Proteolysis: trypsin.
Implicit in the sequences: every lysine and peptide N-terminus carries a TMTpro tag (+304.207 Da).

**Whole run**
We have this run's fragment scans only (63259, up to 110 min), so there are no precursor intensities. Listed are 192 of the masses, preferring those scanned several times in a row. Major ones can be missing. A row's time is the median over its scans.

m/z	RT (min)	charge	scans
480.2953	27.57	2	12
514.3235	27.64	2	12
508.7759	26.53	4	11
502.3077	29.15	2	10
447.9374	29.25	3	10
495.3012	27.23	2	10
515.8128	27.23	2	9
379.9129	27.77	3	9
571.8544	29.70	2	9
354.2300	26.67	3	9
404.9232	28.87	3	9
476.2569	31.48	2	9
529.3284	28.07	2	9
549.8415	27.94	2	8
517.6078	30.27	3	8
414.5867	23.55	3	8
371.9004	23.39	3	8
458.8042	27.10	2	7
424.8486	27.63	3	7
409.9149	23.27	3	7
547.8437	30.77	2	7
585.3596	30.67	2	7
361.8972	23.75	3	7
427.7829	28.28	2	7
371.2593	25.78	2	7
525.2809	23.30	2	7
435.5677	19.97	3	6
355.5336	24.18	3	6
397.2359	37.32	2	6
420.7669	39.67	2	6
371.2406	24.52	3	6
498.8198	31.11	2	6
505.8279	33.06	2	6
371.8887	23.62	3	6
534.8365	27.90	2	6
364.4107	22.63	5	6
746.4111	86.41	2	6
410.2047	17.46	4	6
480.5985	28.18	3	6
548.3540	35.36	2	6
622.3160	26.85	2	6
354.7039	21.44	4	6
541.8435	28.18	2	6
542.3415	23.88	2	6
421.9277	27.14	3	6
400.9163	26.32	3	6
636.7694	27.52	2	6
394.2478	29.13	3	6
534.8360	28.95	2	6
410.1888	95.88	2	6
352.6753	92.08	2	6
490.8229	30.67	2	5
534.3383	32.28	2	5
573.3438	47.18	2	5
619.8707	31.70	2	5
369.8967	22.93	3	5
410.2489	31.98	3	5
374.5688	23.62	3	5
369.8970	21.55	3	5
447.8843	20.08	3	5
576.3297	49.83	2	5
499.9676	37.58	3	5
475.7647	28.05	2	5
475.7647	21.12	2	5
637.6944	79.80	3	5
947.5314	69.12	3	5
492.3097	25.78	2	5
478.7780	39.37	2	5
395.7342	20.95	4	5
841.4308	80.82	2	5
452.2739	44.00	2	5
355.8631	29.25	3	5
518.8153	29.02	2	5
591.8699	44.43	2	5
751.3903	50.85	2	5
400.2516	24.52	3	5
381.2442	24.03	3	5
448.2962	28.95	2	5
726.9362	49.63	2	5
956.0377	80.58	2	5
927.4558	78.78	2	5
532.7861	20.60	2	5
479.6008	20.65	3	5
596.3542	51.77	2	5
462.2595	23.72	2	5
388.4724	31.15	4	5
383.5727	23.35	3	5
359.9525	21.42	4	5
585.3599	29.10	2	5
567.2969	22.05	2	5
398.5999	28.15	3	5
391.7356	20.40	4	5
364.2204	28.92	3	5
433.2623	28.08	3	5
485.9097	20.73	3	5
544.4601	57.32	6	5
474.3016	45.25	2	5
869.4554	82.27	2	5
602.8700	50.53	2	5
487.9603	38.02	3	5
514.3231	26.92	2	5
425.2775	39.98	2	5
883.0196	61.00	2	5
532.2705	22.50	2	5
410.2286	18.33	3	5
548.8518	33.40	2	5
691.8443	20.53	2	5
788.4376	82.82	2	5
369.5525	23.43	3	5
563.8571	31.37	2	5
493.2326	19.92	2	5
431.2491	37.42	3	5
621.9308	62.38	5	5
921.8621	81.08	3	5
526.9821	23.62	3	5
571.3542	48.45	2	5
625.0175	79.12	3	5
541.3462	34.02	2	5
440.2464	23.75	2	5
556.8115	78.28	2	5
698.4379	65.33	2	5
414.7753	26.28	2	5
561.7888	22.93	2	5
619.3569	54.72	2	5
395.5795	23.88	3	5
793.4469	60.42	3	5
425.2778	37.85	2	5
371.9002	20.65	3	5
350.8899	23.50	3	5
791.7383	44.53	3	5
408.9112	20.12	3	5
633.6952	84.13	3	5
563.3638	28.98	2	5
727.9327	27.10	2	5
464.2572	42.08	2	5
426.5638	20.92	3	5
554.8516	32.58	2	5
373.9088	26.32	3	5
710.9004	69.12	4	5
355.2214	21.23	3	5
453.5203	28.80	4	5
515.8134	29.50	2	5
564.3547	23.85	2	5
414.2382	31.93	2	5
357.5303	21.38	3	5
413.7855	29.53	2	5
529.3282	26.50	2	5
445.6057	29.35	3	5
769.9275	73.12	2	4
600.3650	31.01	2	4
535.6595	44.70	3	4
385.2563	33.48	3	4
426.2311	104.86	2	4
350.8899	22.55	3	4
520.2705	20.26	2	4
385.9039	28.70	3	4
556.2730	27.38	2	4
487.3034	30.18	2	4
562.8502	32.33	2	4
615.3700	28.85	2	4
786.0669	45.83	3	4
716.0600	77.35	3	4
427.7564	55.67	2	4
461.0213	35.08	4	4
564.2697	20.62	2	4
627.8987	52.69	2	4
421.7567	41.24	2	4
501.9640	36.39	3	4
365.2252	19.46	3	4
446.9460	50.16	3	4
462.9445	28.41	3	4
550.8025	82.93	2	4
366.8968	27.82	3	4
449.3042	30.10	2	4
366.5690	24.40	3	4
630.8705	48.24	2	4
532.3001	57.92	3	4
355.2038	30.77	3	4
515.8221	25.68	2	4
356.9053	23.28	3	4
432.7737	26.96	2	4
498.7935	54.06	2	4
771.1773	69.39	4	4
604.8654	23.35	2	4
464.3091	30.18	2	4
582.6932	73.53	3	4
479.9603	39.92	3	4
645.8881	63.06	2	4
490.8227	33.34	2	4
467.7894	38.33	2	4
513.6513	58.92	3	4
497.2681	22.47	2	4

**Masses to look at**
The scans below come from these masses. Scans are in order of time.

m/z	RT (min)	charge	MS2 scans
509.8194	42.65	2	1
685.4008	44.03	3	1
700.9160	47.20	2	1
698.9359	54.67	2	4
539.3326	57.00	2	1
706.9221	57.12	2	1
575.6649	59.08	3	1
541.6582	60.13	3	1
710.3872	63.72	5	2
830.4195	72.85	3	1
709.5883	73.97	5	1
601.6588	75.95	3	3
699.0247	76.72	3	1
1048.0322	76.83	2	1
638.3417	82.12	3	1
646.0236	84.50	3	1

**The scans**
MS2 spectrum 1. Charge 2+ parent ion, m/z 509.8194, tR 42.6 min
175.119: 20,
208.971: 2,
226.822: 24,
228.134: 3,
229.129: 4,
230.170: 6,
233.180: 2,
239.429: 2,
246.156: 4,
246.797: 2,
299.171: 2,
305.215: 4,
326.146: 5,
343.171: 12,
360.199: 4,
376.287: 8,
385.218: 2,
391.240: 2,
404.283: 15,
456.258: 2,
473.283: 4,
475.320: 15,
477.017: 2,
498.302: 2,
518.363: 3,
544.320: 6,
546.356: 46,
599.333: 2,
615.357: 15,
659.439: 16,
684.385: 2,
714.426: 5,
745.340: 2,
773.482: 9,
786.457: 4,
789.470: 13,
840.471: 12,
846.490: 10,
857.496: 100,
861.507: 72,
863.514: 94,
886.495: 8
Fragment assignments:
* 175.119 = y1 +R
* 246.156 = y2 +A
* 360.199 = y3 +N
* 473.283 = y4 +I
* 544.320 = y5 +A
* 615.357 = y6 +A
* 404.283 = b1 +V
* 475.320 = b2 +A
* 546.356 = b3 +A
* 659.439 = b4 +I
* 773.482 = b5 +N
* 229.129 = y2-NH3
* 343.171 = y3-NH3
* 456.258 = y4-NH3
* 376.287 = a1
* 518.363 = a3
* 299.171 = int(AIN)
* 305.215 = whole tag
Possible sequences:
- VAAINAR, probability 50%
- VAALNAR, probability 50%
The I/L forms fit the peaks equally well.

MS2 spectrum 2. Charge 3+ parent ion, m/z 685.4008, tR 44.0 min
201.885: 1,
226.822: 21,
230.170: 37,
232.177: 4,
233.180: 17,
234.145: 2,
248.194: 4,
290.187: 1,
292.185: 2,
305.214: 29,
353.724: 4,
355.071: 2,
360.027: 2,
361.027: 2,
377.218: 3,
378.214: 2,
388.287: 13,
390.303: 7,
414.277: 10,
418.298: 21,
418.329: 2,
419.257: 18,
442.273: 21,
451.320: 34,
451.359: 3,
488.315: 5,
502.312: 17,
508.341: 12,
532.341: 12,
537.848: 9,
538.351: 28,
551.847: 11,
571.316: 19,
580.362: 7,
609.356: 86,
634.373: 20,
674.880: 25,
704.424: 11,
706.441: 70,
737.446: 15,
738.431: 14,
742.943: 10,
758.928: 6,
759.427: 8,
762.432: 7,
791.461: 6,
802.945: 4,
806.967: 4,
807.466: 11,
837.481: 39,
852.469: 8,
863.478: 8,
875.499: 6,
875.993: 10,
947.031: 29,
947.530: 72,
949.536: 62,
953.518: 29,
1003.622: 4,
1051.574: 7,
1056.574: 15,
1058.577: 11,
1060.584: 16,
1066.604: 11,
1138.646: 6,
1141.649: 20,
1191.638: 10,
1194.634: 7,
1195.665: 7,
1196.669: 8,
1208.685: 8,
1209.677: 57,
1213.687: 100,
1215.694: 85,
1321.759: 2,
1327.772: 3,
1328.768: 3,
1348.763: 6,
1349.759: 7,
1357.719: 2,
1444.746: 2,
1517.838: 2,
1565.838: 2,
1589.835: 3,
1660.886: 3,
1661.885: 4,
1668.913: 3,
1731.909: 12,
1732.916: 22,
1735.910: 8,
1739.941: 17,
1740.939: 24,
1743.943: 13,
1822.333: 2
Fragment assignments:
* 451.320 = y1 +K
* 538.351 = y2 +S
* 706.441 = y4 +PA
* 353.724 = y4²⁺
* 837.481 = y5 +M
* 1051.574 = y7 +VD
* 806.967 = y9²⁺ +EK
* 442.273 = b1 +H
* 571.316 = b2 +E
* 1003.622 = b3 +K
* 502.312 = b3²⁺
* 551.847 = b4²⁺ +V
* 609.356 = b5²⁺ +D
* 1348.763 = b6 +M
* 674.880 = b6²⁺
* 758.928 = b8²⁺ +PA
* 414.277 = a1
* 305.214 = whole tag
* 759.427 = b8²⁺ isotope
* 1349.759 = b6 isotope
Possible sequences:
- HEKVDMPASK, probability 99%

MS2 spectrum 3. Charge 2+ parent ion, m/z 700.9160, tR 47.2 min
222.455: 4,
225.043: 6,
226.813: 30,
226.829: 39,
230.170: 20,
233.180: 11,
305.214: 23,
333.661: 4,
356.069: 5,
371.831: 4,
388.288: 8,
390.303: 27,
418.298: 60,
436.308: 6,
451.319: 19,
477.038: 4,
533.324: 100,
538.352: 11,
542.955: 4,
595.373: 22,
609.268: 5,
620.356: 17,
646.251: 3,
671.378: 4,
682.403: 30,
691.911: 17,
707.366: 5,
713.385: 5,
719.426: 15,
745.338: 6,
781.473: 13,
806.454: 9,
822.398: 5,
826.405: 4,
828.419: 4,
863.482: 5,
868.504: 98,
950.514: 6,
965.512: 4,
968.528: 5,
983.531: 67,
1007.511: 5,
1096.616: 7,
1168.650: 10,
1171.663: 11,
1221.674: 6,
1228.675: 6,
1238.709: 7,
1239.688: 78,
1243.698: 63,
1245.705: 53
Fragment assignments:
* 451.319 = y1 +K
* 538.352 = y2 +S
* 595.373 = y3 +G
* 682.403 = y4 +S
* 781.473 = y5 +V
* 868.504 = y6 +S
* 983.531 = y7 +N[+0.9840]
* 418.298 = b1 +I
* 533.324 = b2 +N[+0.9840]
* 620.356 = b3 +S
* 719.426 = b4 +V
* 806.454 = b5 +S
* 863.482 = b6 +G
* 950.514 = b7 +S
* 965.512 = y7-H2O
* 390.303 = a1
* 691.911 = precursor-H2O²⁺
* 305.214 = whole tag
Possible sequences:
- IN[+0.9840]SVSGSK, probability 99%

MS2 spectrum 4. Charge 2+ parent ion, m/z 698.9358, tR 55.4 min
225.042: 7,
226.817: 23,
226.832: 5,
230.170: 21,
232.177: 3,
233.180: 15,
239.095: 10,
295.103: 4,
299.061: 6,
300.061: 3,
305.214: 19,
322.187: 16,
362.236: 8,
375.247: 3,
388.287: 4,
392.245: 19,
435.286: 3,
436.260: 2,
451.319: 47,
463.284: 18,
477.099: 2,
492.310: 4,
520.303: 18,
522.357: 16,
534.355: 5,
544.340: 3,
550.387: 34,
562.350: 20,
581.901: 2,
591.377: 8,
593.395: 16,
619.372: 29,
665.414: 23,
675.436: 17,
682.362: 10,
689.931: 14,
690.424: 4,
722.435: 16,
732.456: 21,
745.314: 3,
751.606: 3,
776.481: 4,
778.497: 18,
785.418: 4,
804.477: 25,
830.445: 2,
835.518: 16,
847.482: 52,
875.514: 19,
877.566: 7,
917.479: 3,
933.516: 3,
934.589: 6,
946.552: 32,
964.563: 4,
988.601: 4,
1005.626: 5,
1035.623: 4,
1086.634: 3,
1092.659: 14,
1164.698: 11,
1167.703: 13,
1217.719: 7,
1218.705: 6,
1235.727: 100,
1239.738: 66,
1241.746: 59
Fragment assignments:
* 451.319 = y1 +K
* 522.357 = y2 +A
* 593.395 = y3 +A
* 722.435 = y4 +E
* 835.518 = y5 +L
* 934.589 = y6 +V
* 362.236 = b1 +G
* 463.284 = b2 +T
* 562.350 = b3 +V
* 675.436 = b4 +L
* 804.477 = b5 +E
* 875.514 = b6 +A
* 946.552 = b7 +A
* 544.340 = b3-H2O
* 435.286 = a2
* 534.355 = a3
* 776.481 = a5
* 689.931 = precursor-H2O²⁺
* 690.424 = precursor-NH3²⁺
* 305.214 = whole tag
Possible sequences:
- GTVLEAAK, probability 99%

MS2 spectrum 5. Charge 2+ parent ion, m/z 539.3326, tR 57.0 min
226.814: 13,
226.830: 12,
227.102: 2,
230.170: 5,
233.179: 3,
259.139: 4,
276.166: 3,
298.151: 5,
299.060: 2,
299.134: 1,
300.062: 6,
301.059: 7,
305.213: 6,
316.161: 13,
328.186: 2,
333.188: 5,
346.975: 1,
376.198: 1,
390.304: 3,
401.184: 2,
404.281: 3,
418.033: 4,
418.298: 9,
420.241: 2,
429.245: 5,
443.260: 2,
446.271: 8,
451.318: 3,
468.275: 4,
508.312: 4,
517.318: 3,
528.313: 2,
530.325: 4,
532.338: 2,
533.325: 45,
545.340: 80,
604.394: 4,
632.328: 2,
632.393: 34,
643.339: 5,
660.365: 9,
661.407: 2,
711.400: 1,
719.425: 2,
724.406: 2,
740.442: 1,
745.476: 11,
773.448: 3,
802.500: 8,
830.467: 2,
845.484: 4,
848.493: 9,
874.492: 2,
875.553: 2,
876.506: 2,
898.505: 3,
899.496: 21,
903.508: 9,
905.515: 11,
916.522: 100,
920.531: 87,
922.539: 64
Fragment assignments:
* 276.166 = y2 +TR
* 333.188 = y3 +G
* 446.271 = y4 +I
* 545.340 = y5 +V
* 660.365 = y6 +D
* 418.298 = b1 +I
* 533.325 = b2 +D
* 632.393 = b3 +V
* 745.476 = b4 +I
* 802.500 = b5 +G
* 259.139 = y2-NH3
* 316.161 = y3-NH3
* 429.245 = y4-NH3
* 528.313 = y5-NH3
* 643.339 = y6-NH3
* 390.304 = a1
* 604.394 = a3
* 530.325 = precursor-H2O²⁺
* 328.186 = int(DVI)
* 305.213 = whole tag
Possible sequences:
- IDVIGTR, probability 98%

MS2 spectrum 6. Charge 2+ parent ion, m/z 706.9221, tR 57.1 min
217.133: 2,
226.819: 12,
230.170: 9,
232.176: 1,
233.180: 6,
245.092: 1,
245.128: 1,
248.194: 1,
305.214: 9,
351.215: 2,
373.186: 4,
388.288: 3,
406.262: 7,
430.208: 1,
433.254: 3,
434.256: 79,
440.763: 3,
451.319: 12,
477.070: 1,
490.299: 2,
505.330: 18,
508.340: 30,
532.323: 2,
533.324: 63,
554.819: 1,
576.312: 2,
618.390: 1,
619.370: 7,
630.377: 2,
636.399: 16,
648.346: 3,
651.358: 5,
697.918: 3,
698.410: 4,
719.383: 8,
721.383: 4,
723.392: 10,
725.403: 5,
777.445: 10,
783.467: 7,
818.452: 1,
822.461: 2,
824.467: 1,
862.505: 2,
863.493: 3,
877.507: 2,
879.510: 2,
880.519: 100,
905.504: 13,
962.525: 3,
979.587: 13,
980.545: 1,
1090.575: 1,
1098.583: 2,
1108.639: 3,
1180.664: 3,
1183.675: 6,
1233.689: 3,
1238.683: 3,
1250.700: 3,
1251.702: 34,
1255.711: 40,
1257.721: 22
Fragment assignments:
* 451.319 = y1 +K
* 508.340 = y2 +G
* 636.399 = y3 +Q
* 783.467 = y4 +F
* 880.519 = y5 +P
* 440.763 = y5²⁺
* 979.587 = y6 +V
* 490.299 = y6²⁺
* 434.256 = b1 +E
* 533.324 = b2 +V
* 630.377 = b3 +P
* 777.445 = b4 +F
* 905.504 = b5 +Q
* 962.525 = b6 +G
* 618.390 = y3-H2O
* 619.370 = y3-NH3
* 863.493 = y5-NH3
* 406.262 = a1
* 505.330 = a2
* 877.507 = a5
* 697.918 = precursor-H2O²⁺
* 698.410 = precursor-NH3²⁺
* 217.133 = int(PF-CO)
* 245.128 = int(PF)
* 373.186 = int(PFQ)
* 430.208 = int(PFQG)
* 305.214 = whole tag
Possible sequences:
- EVPFQGK, probability 99%

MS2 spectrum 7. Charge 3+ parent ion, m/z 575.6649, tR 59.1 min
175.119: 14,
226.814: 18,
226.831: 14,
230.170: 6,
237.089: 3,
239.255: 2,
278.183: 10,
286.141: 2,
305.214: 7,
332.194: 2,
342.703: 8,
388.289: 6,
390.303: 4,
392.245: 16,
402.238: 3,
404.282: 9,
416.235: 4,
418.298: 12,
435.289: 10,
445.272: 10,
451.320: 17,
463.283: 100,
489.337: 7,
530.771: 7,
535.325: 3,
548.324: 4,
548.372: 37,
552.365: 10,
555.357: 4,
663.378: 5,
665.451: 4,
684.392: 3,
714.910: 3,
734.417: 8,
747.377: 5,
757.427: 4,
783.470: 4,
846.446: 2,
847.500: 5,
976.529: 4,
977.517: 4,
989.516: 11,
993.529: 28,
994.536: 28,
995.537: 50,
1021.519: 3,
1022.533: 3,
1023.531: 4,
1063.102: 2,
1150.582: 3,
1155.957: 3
Fragment assignments:
* 451.320 = y1 +K
* 552.365 = y2 +T
* 665.451 = y3 +I
* 418.298 = b1 +L
* 555.357 = b2 +H
* 278.183 = b2²⁺
* 684.392 = b3 +E
* 342.703 = b3²⁺
* 416.235 = b4²⁺ +F
* 530.771 = b7²⁺ +GGD
* 390.303 = a1
* 305.214 = whole tag
Possible sequences:
- LHEFGGDITK, probability 99%
Likely co-fragmented peptide: VMQALER (2+), giving y1 175.119, b2 535.325, b3 663.378, b4 734.417, y6 747.377, b5 847.500

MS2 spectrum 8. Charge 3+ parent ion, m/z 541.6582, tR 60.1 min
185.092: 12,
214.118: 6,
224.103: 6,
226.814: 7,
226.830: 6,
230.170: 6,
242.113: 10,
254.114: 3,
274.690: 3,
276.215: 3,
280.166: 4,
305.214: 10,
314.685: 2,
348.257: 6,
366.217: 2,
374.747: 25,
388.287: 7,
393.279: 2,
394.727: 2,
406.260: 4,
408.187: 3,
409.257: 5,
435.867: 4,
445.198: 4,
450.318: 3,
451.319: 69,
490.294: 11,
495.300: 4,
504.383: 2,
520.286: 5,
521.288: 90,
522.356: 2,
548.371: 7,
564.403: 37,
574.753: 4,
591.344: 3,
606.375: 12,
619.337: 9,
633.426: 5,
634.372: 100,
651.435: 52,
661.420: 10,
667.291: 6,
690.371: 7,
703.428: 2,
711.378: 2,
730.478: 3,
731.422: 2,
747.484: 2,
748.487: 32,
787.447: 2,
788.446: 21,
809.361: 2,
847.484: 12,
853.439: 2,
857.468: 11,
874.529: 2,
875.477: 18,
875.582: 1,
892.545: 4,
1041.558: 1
Fragment assignments:
* 451.319 = y1 +K
* 564.403 = y2 +L
* 651.435 = y3 +S
* 748.487 = y4 +P
* 374.747 = y4²⁺
* 892.545 = y6 +GS
* 495.300 = y7²⁺ +P
* 406.260 = b1 +T
* 521.288 = b2 +D
* 634.372 = b3 +L
* 731.422 = b4 +P
* 788.446 = b5 +G
* 875.477 = b6 +S
* 633.426 = y3-H2O
* 730.478 = y4-H2O
* 409.257 = y5-H2O²⁺
* 874.529 = y6-H2O
* 857.468 = b6-H2O
* 1041.558 = b8-H2O
* 606.375 = a3
* 703.428 = a4
* 847.484 = a6
* 185.092 = int(SP)
* 224.103 = int(PGS-H2O)
* 242.113 = int(PGS)
* 305.214 = whole tag
Possible sequences:
- TDLPGSPSLK, probability 99%

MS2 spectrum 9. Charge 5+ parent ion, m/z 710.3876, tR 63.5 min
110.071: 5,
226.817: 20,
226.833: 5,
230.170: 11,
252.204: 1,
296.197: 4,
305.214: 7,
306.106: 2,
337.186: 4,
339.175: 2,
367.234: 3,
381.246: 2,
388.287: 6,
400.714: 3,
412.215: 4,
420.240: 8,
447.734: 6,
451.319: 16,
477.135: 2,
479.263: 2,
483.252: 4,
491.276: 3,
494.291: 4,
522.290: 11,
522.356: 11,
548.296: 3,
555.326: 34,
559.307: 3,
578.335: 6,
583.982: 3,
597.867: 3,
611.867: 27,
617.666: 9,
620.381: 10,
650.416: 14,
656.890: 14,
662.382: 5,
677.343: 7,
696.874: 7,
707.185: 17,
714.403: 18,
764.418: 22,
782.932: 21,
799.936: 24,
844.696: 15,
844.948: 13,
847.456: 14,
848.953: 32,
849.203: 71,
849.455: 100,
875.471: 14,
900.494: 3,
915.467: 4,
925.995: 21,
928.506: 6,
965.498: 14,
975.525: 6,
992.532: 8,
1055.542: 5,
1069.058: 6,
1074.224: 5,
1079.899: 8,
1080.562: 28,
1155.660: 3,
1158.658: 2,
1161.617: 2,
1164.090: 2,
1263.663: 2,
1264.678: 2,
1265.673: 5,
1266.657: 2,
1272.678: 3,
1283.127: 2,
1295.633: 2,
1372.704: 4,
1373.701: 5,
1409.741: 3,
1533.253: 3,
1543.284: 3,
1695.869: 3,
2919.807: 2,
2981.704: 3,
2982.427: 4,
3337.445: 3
Fragment assignments:
* 451.319 = y1 +K
* 522.356 = y2 +A
* 650.416 = y3 +Q
* 656.890 = y6²⁺ +KDD
* 714.403 = y7²⁺ +D
* 782.932 = y8²⁺ +H
* 522.290 = y8³⁺
* 875.471 = y10²⁺ +GQ
* 583.982 = y10³⁺
* 925.995 = y11²⁺ +T
* 617.666 = y11³⁺
* 975.525 = y12²⁺ +V
* 420.240 = b1 +D
* 491.276 = b2 +A
* 548.296 = b3 +G
* 677.343 = b4 +E
* 555.326 = b5²⁺ +K
* 611.867 = b6²⁺ +L
* 764.418 = b8²⁺ +W[+3.9949]D
* 799.936 = b9²⁺ +A
* 928.506 = b12²⁺ +VTG
* 992.532 = b13²⁺ +Q
* 306.106 = int(W[+3.9949]D)
* 110.071 = imm H
* 305.214 = whole tag
Possible sequences:
- DAGEKLW[+3.9949]DAVTGQHDKDDQAK, probability 85%

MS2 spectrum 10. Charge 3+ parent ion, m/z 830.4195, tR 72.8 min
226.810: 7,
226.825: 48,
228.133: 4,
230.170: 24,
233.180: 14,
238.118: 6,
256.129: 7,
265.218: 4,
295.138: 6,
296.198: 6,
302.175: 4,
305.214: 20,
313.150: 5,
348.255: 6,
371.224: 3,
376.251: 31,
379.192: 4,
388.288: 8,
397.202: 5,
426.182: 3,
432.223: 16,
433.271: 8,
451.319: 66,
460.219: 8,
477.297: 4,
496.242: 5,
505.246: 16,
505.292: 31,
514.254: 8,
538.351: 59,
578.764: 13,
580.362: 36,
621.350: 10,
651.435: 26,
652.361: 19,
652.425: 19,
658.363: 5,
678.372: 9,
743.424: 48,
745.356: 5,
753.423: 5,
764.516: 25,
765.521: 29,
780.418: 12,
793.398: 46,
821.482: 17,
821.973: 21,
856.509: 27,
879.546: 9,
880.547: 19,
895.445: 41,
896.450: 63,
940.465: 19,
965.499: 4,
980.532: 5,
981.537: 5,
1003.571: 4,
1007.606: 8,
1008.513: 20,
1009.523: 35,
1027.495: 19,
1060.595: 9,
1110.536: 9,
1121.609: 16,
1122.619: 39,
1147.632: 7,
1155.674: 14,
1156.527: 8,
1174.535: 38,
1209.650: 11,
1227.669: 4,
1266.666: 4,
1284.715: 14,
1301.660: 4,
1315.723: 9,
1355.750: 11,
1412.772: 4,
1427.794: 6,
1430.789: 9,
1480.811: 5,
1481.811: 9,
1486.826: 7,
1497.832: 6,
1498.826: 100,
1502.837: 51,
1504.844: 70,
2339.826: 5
Fragment assignments:
* 451.319 = y1 +K
* 580.362 = y2 +E
* 743.424 = y3 +Y
* 856.509 = y4 +L
* 1003.571 = y5 +F
* 1060.595 = y6 +G
* 1147.632 = y7 +S
* 1315.723 = y9 +PA
* 658.363 = y9²⁺
* 433.271 = b1 +Q
* 621.350 = b3 +ST
* 678.372 = b4 +G
* 793.398 = b5 +D
* 940.465 = b6 +F
* 1027.495 = b7 +S
* 1174.535 = b8 +M[+15.9949]
* 1110.536 = b8-CH4SO
* 1156.527 = b8-H2O
* 238.118 = int(PAS-H2O)
* 256.129 = int(PAS)
* 313.150 = int(PASG)
* 460.219 = int(PASGF)
* 305.214 = whole tag
Possible sequences:
- QSTGDFSM[+15.9949]PASGFLYEK, probability 99%
Likely co-fragmented peptide: AEFQDIISK (2+), giving b2 505.292, y2 538.351, y3 651.435, b3 652.361, y4 764.516, b4 780.418, y5 879.546, b5 895.445, y6 1007.606, b7 1121.609

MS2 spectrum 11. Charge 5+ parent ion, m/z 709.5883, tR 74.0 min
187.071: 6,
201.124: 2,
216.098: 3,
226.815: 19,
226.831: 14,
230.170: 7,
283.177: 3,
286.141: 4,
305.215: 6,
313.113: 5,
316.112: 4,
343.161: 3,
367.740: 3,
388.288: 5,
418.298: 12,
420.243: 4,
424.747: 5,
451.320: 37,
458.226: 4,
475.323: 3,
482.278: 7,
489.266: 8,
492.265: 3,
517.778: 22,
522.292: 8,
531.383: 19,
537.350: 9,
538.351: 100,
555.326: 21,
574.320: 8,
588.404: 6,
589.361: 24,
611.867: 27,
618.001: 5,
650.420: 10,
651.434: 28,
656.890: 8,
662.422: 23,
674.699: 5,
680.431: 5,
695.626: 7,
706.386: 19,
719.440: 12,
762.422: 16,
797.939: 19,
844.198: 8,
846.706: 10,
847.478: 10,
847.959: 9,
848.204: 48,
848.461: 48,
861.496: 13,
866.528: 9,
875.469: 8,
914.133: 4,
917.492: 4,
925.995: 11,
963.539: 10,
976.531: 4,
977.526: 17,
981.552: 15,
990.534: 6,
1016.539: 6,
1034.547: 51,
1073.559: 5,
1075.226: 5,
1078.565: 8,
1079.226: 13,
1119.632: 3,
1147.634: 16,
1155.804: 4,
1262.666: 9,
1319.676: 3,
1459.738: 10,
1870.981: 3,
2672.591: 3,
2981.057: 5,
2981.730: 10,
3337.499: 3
Against scan 9, the neutral mass is about 4.00 Da lighter. Shared peaks include scan 9's b5²⁺, b6²⁺, y1, y3, y6²⁺, y8³⁺, y10²⁺ and y11²⁺. Moved by the same mass, divided by the ion's charge: scan 9's b8²⁺ to 762.422, b9²⁺ to 797.939, b13²⁺ to 990.534.
Fragment assignments:
* 451.320 = y1 +K
* 650.420 = y3 +QA
* 656.890 = y6²⁺ +KDD
* 522.292 = y8³⁺ +HD
* 875.469 = y10²⁺ +GQ
* 925.995 = y11²⁺ +T
* 420.243 = b1 +D
* 555.326 = b5²⁺
* 611.867 = b6²⁺ +L
* 762.422 = b8²⁺ +WD
* 797.939 = b9²⁺ +A
* 847.478 = b10²⁺ +V
* 990.534 = b13²⁺ +TGQ
* 706.386 = b14³⁺ +H
* 917.492 = b12-H2O²⁺
* 286.141 = int(DAV)
* 305.215 = whole tag
Possible sequences:
- DAGEKLWDAVTGQHDKDDQAK, probability 99%

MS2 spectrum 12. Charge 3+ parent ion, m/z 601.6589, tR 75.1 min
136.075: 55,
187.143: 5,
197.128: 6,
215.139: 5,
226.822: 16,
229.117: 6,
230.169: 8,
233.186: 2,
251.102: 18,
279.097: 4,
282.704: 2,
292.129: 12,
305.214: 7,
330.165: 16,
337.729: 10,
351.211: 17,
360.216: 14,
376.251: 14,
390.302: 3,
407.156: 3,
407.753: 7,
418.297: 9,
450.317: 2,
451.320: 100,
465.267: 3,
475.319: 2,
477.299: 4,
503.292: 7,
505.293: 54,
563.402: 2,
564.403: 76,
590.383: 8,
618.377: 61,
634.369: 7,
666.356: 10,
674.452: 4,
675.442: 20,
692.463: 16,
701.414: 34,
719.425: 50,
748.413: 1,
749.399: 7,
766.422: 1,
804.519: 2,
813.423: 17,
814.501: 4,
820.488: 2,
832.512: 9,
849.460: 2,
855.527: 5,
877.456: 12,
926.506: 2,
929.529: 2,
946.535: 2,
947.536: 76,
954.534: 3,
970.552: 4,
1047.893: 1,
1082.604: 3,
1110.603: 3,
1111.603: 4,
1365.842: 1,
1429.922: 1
Fragment assignments:
* 503.292 = y4
* 666.356 = y5 +Y
* 813.423 = y6 +F
* 926.506 = y7 +I
* 418.297 = b1 +I
* 634.369 = b3 +SE
* 749.399 = b4 +D
* 877.456 = b5 +Q
* 390.302 = a1
* 849.460 = a5
* 136.075 = imm Y
* 305.214 = whole tag
Possible sequences:
- ISEDQIFYLQSR, probability 99%
Likely co-fragmented peptide: AEITLDYQLK (3+), giving y1 451.320, b2 505.293, y2 564.403, b3 618.377, y3 692.463, b4 719.425, b5 832.512, y4 855.527, b6 947.536, y5 970.552, b7 1110.603

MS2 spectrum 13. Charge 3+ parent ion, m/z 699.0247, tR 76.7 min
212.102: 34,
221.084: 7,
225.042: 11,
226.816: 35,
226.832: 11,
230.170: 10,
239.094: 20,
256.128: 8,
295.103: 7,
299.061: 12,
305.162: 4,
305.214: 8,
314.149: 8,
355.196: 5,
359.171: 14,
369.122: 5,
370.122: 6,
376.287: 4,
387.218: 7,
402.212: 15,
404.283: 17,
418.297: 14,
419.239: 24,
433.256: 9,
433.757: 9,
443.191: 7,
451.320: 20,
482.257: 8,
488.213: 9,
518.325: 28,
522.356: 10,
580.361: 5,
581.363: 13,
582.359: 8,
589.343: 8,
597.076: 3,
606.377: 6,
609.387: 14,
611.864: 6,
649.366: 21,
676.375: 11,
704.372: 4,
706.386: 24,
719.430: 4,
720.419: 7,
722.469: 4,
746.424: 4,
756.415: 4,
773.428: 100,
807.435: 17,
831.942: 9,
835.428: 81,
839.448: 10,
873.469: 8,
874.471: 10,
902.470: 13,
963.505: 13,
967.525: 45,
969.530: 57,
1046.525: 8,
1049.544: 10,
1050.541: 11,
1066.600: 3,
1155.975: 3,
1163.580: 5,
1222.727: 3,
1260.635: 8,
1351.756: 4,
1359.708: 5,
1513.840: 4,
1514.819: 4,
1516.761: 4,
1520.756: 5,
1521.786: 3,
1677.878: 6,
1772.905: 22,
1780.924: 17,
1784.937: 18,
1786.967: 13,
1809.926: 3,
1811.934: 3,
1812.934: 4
Fragment assignments:
* 419.239 = y3 +PFR
* 589.343 = y5 +AV
* 676.375 = y6 +S
* 773.428 = y7 +P
* 387.218 = y7²⁺
* 902.470 = y8 +E
* 1049.544 = y9 +F
* 1163.580 = y10 +N
* 1260.635 = y11 +P
* 404.283 = b1 +V
* 518.325 = b2 +N
* 649.366 = b3 +M
* 706.386 = b4 +G
* 835.428 = b5 +E
* 1046.525 = b7 +PN
* 305.162 = y2-NH3
* 402.212 = y3-NH3
* 376.287 = a1
* 807.435 = a5
* 256.128 = int(PSA)
* 355.196 = int(PSAV)
* 359.171 = int(PNF)
* 488.213 = int(EPNF)
* 305.214 = whole tag
* 1050.541 = y9 isotope
Possible sequences:
- VNMGEPNFEPSAVPFR, probability 99%
Likely co-fragmented peptide: SLTNDQIVEALSAK (3+), giving y1 451.320, y2 522.356, b3 606.377, y3 609.387, b4 720.419, y4 722.469, b6 963.505

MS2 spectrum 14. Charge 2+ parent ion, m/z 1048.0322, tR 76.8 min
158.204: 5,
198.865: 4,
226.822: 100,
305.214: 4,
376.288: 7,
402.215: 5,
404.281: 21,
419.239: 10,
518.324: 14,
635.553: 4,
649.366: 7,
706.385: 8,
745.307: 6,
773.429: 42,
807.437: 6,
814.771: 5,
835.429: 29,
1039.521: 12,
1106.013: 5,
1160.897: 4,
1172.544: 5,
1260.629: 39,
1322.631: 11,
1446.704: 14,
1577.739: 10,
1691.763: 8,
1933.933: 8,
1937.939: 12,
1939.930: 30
The same neutral mass as scan 13, at another charge and at about the same time. Recurring here: that scan's b1, b2, b3, b4, b5, y3, y7 and y11.
Fragment assignments:
* 419.239 = y3 +PFR
* 773.429 = y7
* 1260.629 = y11
* 1446.704 = y13 +GE
* 1691.763 = y15 +NM
* 404.281 = b1 +V
* 518.324 = b2 +N
* 649.366 = b3 +M
* 706.385 = b4 +G
* 835.429 = b5 +E
* 1322.631 = b9
* 1577.739 = b12 +PSA
* 402.215 = y3-NH3
* 376.288 = a1
* 807.437 = a5
* 1039.521 = precursor-NH3²⁺
* 305.214 = whole tag
Possible sequences:
- VNMGEPNFEPSAVPFR, probability 99%

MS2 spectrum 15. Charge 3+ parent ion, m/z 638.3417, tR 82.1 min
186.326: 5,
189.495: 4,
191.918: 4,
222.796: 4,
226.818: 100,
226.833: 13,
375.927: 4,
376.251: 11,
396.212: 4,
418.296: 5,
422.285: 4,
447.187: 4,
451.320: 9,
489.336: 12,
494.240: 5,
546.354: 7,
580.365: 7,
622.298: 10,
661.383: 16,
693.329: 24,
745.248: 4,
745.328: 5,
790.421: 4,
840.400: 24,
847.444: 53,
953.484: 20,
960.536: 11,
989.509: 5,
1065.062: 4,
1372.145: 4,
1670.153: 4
Fragment assignments:
* 494.240 = y4
* 622.298 = y5 +Q
* 693.329 = y6 +A
* 840.400 = y7 +F
* 953.484 = y8 +L
* 376.251 = b1 +A
* 489.336 = b2 +I
* 546.354 = b3 +G
* 661.383 = b4 +D
* 790.421 = b5 +E
* 847.444 = b6 +G
* 960.536 = b7 +I
Possible sequences:
- AIGDEGILFAQTMSR, probability 99%

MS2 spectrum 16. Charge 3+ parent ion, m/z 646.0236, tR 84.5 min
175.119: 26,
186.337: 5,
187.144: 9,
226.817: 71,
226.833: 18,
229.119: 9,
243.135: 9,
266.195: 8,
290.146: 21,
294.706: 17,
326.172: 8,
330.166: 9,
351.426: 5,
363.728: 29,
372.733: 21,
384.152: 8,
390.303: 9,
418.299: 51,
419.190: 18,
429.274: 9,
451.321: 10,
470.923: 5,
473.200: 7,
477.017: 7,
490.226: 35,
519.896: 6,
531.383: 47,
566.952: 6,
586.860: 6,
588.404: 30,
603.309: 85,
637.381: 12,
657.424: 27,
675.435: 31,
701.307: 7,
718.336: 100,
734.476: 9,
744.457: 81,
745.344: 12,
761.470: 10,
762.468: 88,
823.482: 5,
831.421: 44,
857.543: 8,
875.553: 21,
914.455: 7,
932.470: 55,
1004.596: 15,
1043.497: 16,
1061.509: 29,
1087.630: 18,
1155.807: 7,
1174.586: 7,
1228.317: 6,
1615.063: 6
Fragment assignments:
* 175.119 = y1 +R
* 290.146 = y2 +D
* 419.190 = y3 +E
* 490.226 = y4 +A
* 603.309 = y5 +L
* 718.336 = y6 +D
* 831.421 = y7 +I
* 932.470 = y8 +T
* 1061.509 = y9 +E
* 1174.586 = y10 +L
* 418.299 = b1 +L
* 531.383 = b2 +L
* 588.404 = b3 +G
* 675.435 = b4 +S
* 762.468 = b5 +S
* 875.553 = b6 +L
* 1004.596 = b7 +E
* 473.200 = y4-NH3
* 701.307 = y6-NH3
* 914.455 = y8-H2O
* 1043.497 = y9-H2O
* 657.424 = b4-H2O
* 744.457 = b5-H2O
* 857.543 = b6-H2O
* 1087.630 = b8-H2O
* 390.303 = a1
* 734.476 = a5
* 229.119 = int(ID)
* 243.135 = int(LE)
* 330.166 = int(SLE)
Possible sequences:
- LLGSSLETIDLAEDR, probability 99%

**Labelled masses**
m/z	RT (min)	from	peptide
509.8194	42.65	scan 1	VAAINAR (I or L uncertain)
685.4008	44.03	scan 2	HEKVDMPASK
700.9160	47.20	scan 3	IN[+0.9840]SVSGSK
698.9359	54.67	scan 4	GTVLEAAK
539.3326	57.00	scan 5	IDVIGTR
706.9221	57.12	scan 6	EVPFQGK
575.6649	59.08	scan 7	LHEFGGDITK
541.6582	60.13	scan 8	TDLPGSPSLK
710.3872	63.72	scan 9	DAGEKLW[+3.9949]DAVTGQHDKDDQAK
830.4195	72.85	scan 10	QSTGDFSM[+15.9949]PASGFLYEK
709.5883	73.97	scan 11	DAGEKLWDAVTGQHDKDDQAK
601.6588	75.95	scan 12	ISEDQIFYLQSR
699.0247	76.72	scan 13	VNMGEPNFEPSAVPFR
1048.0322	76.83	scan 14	VNMGEPNFEPSAVPFR
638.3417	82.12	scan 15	AIGDEGILFAQTMSR
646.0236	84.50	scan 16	LLGSSLETIDLAEDR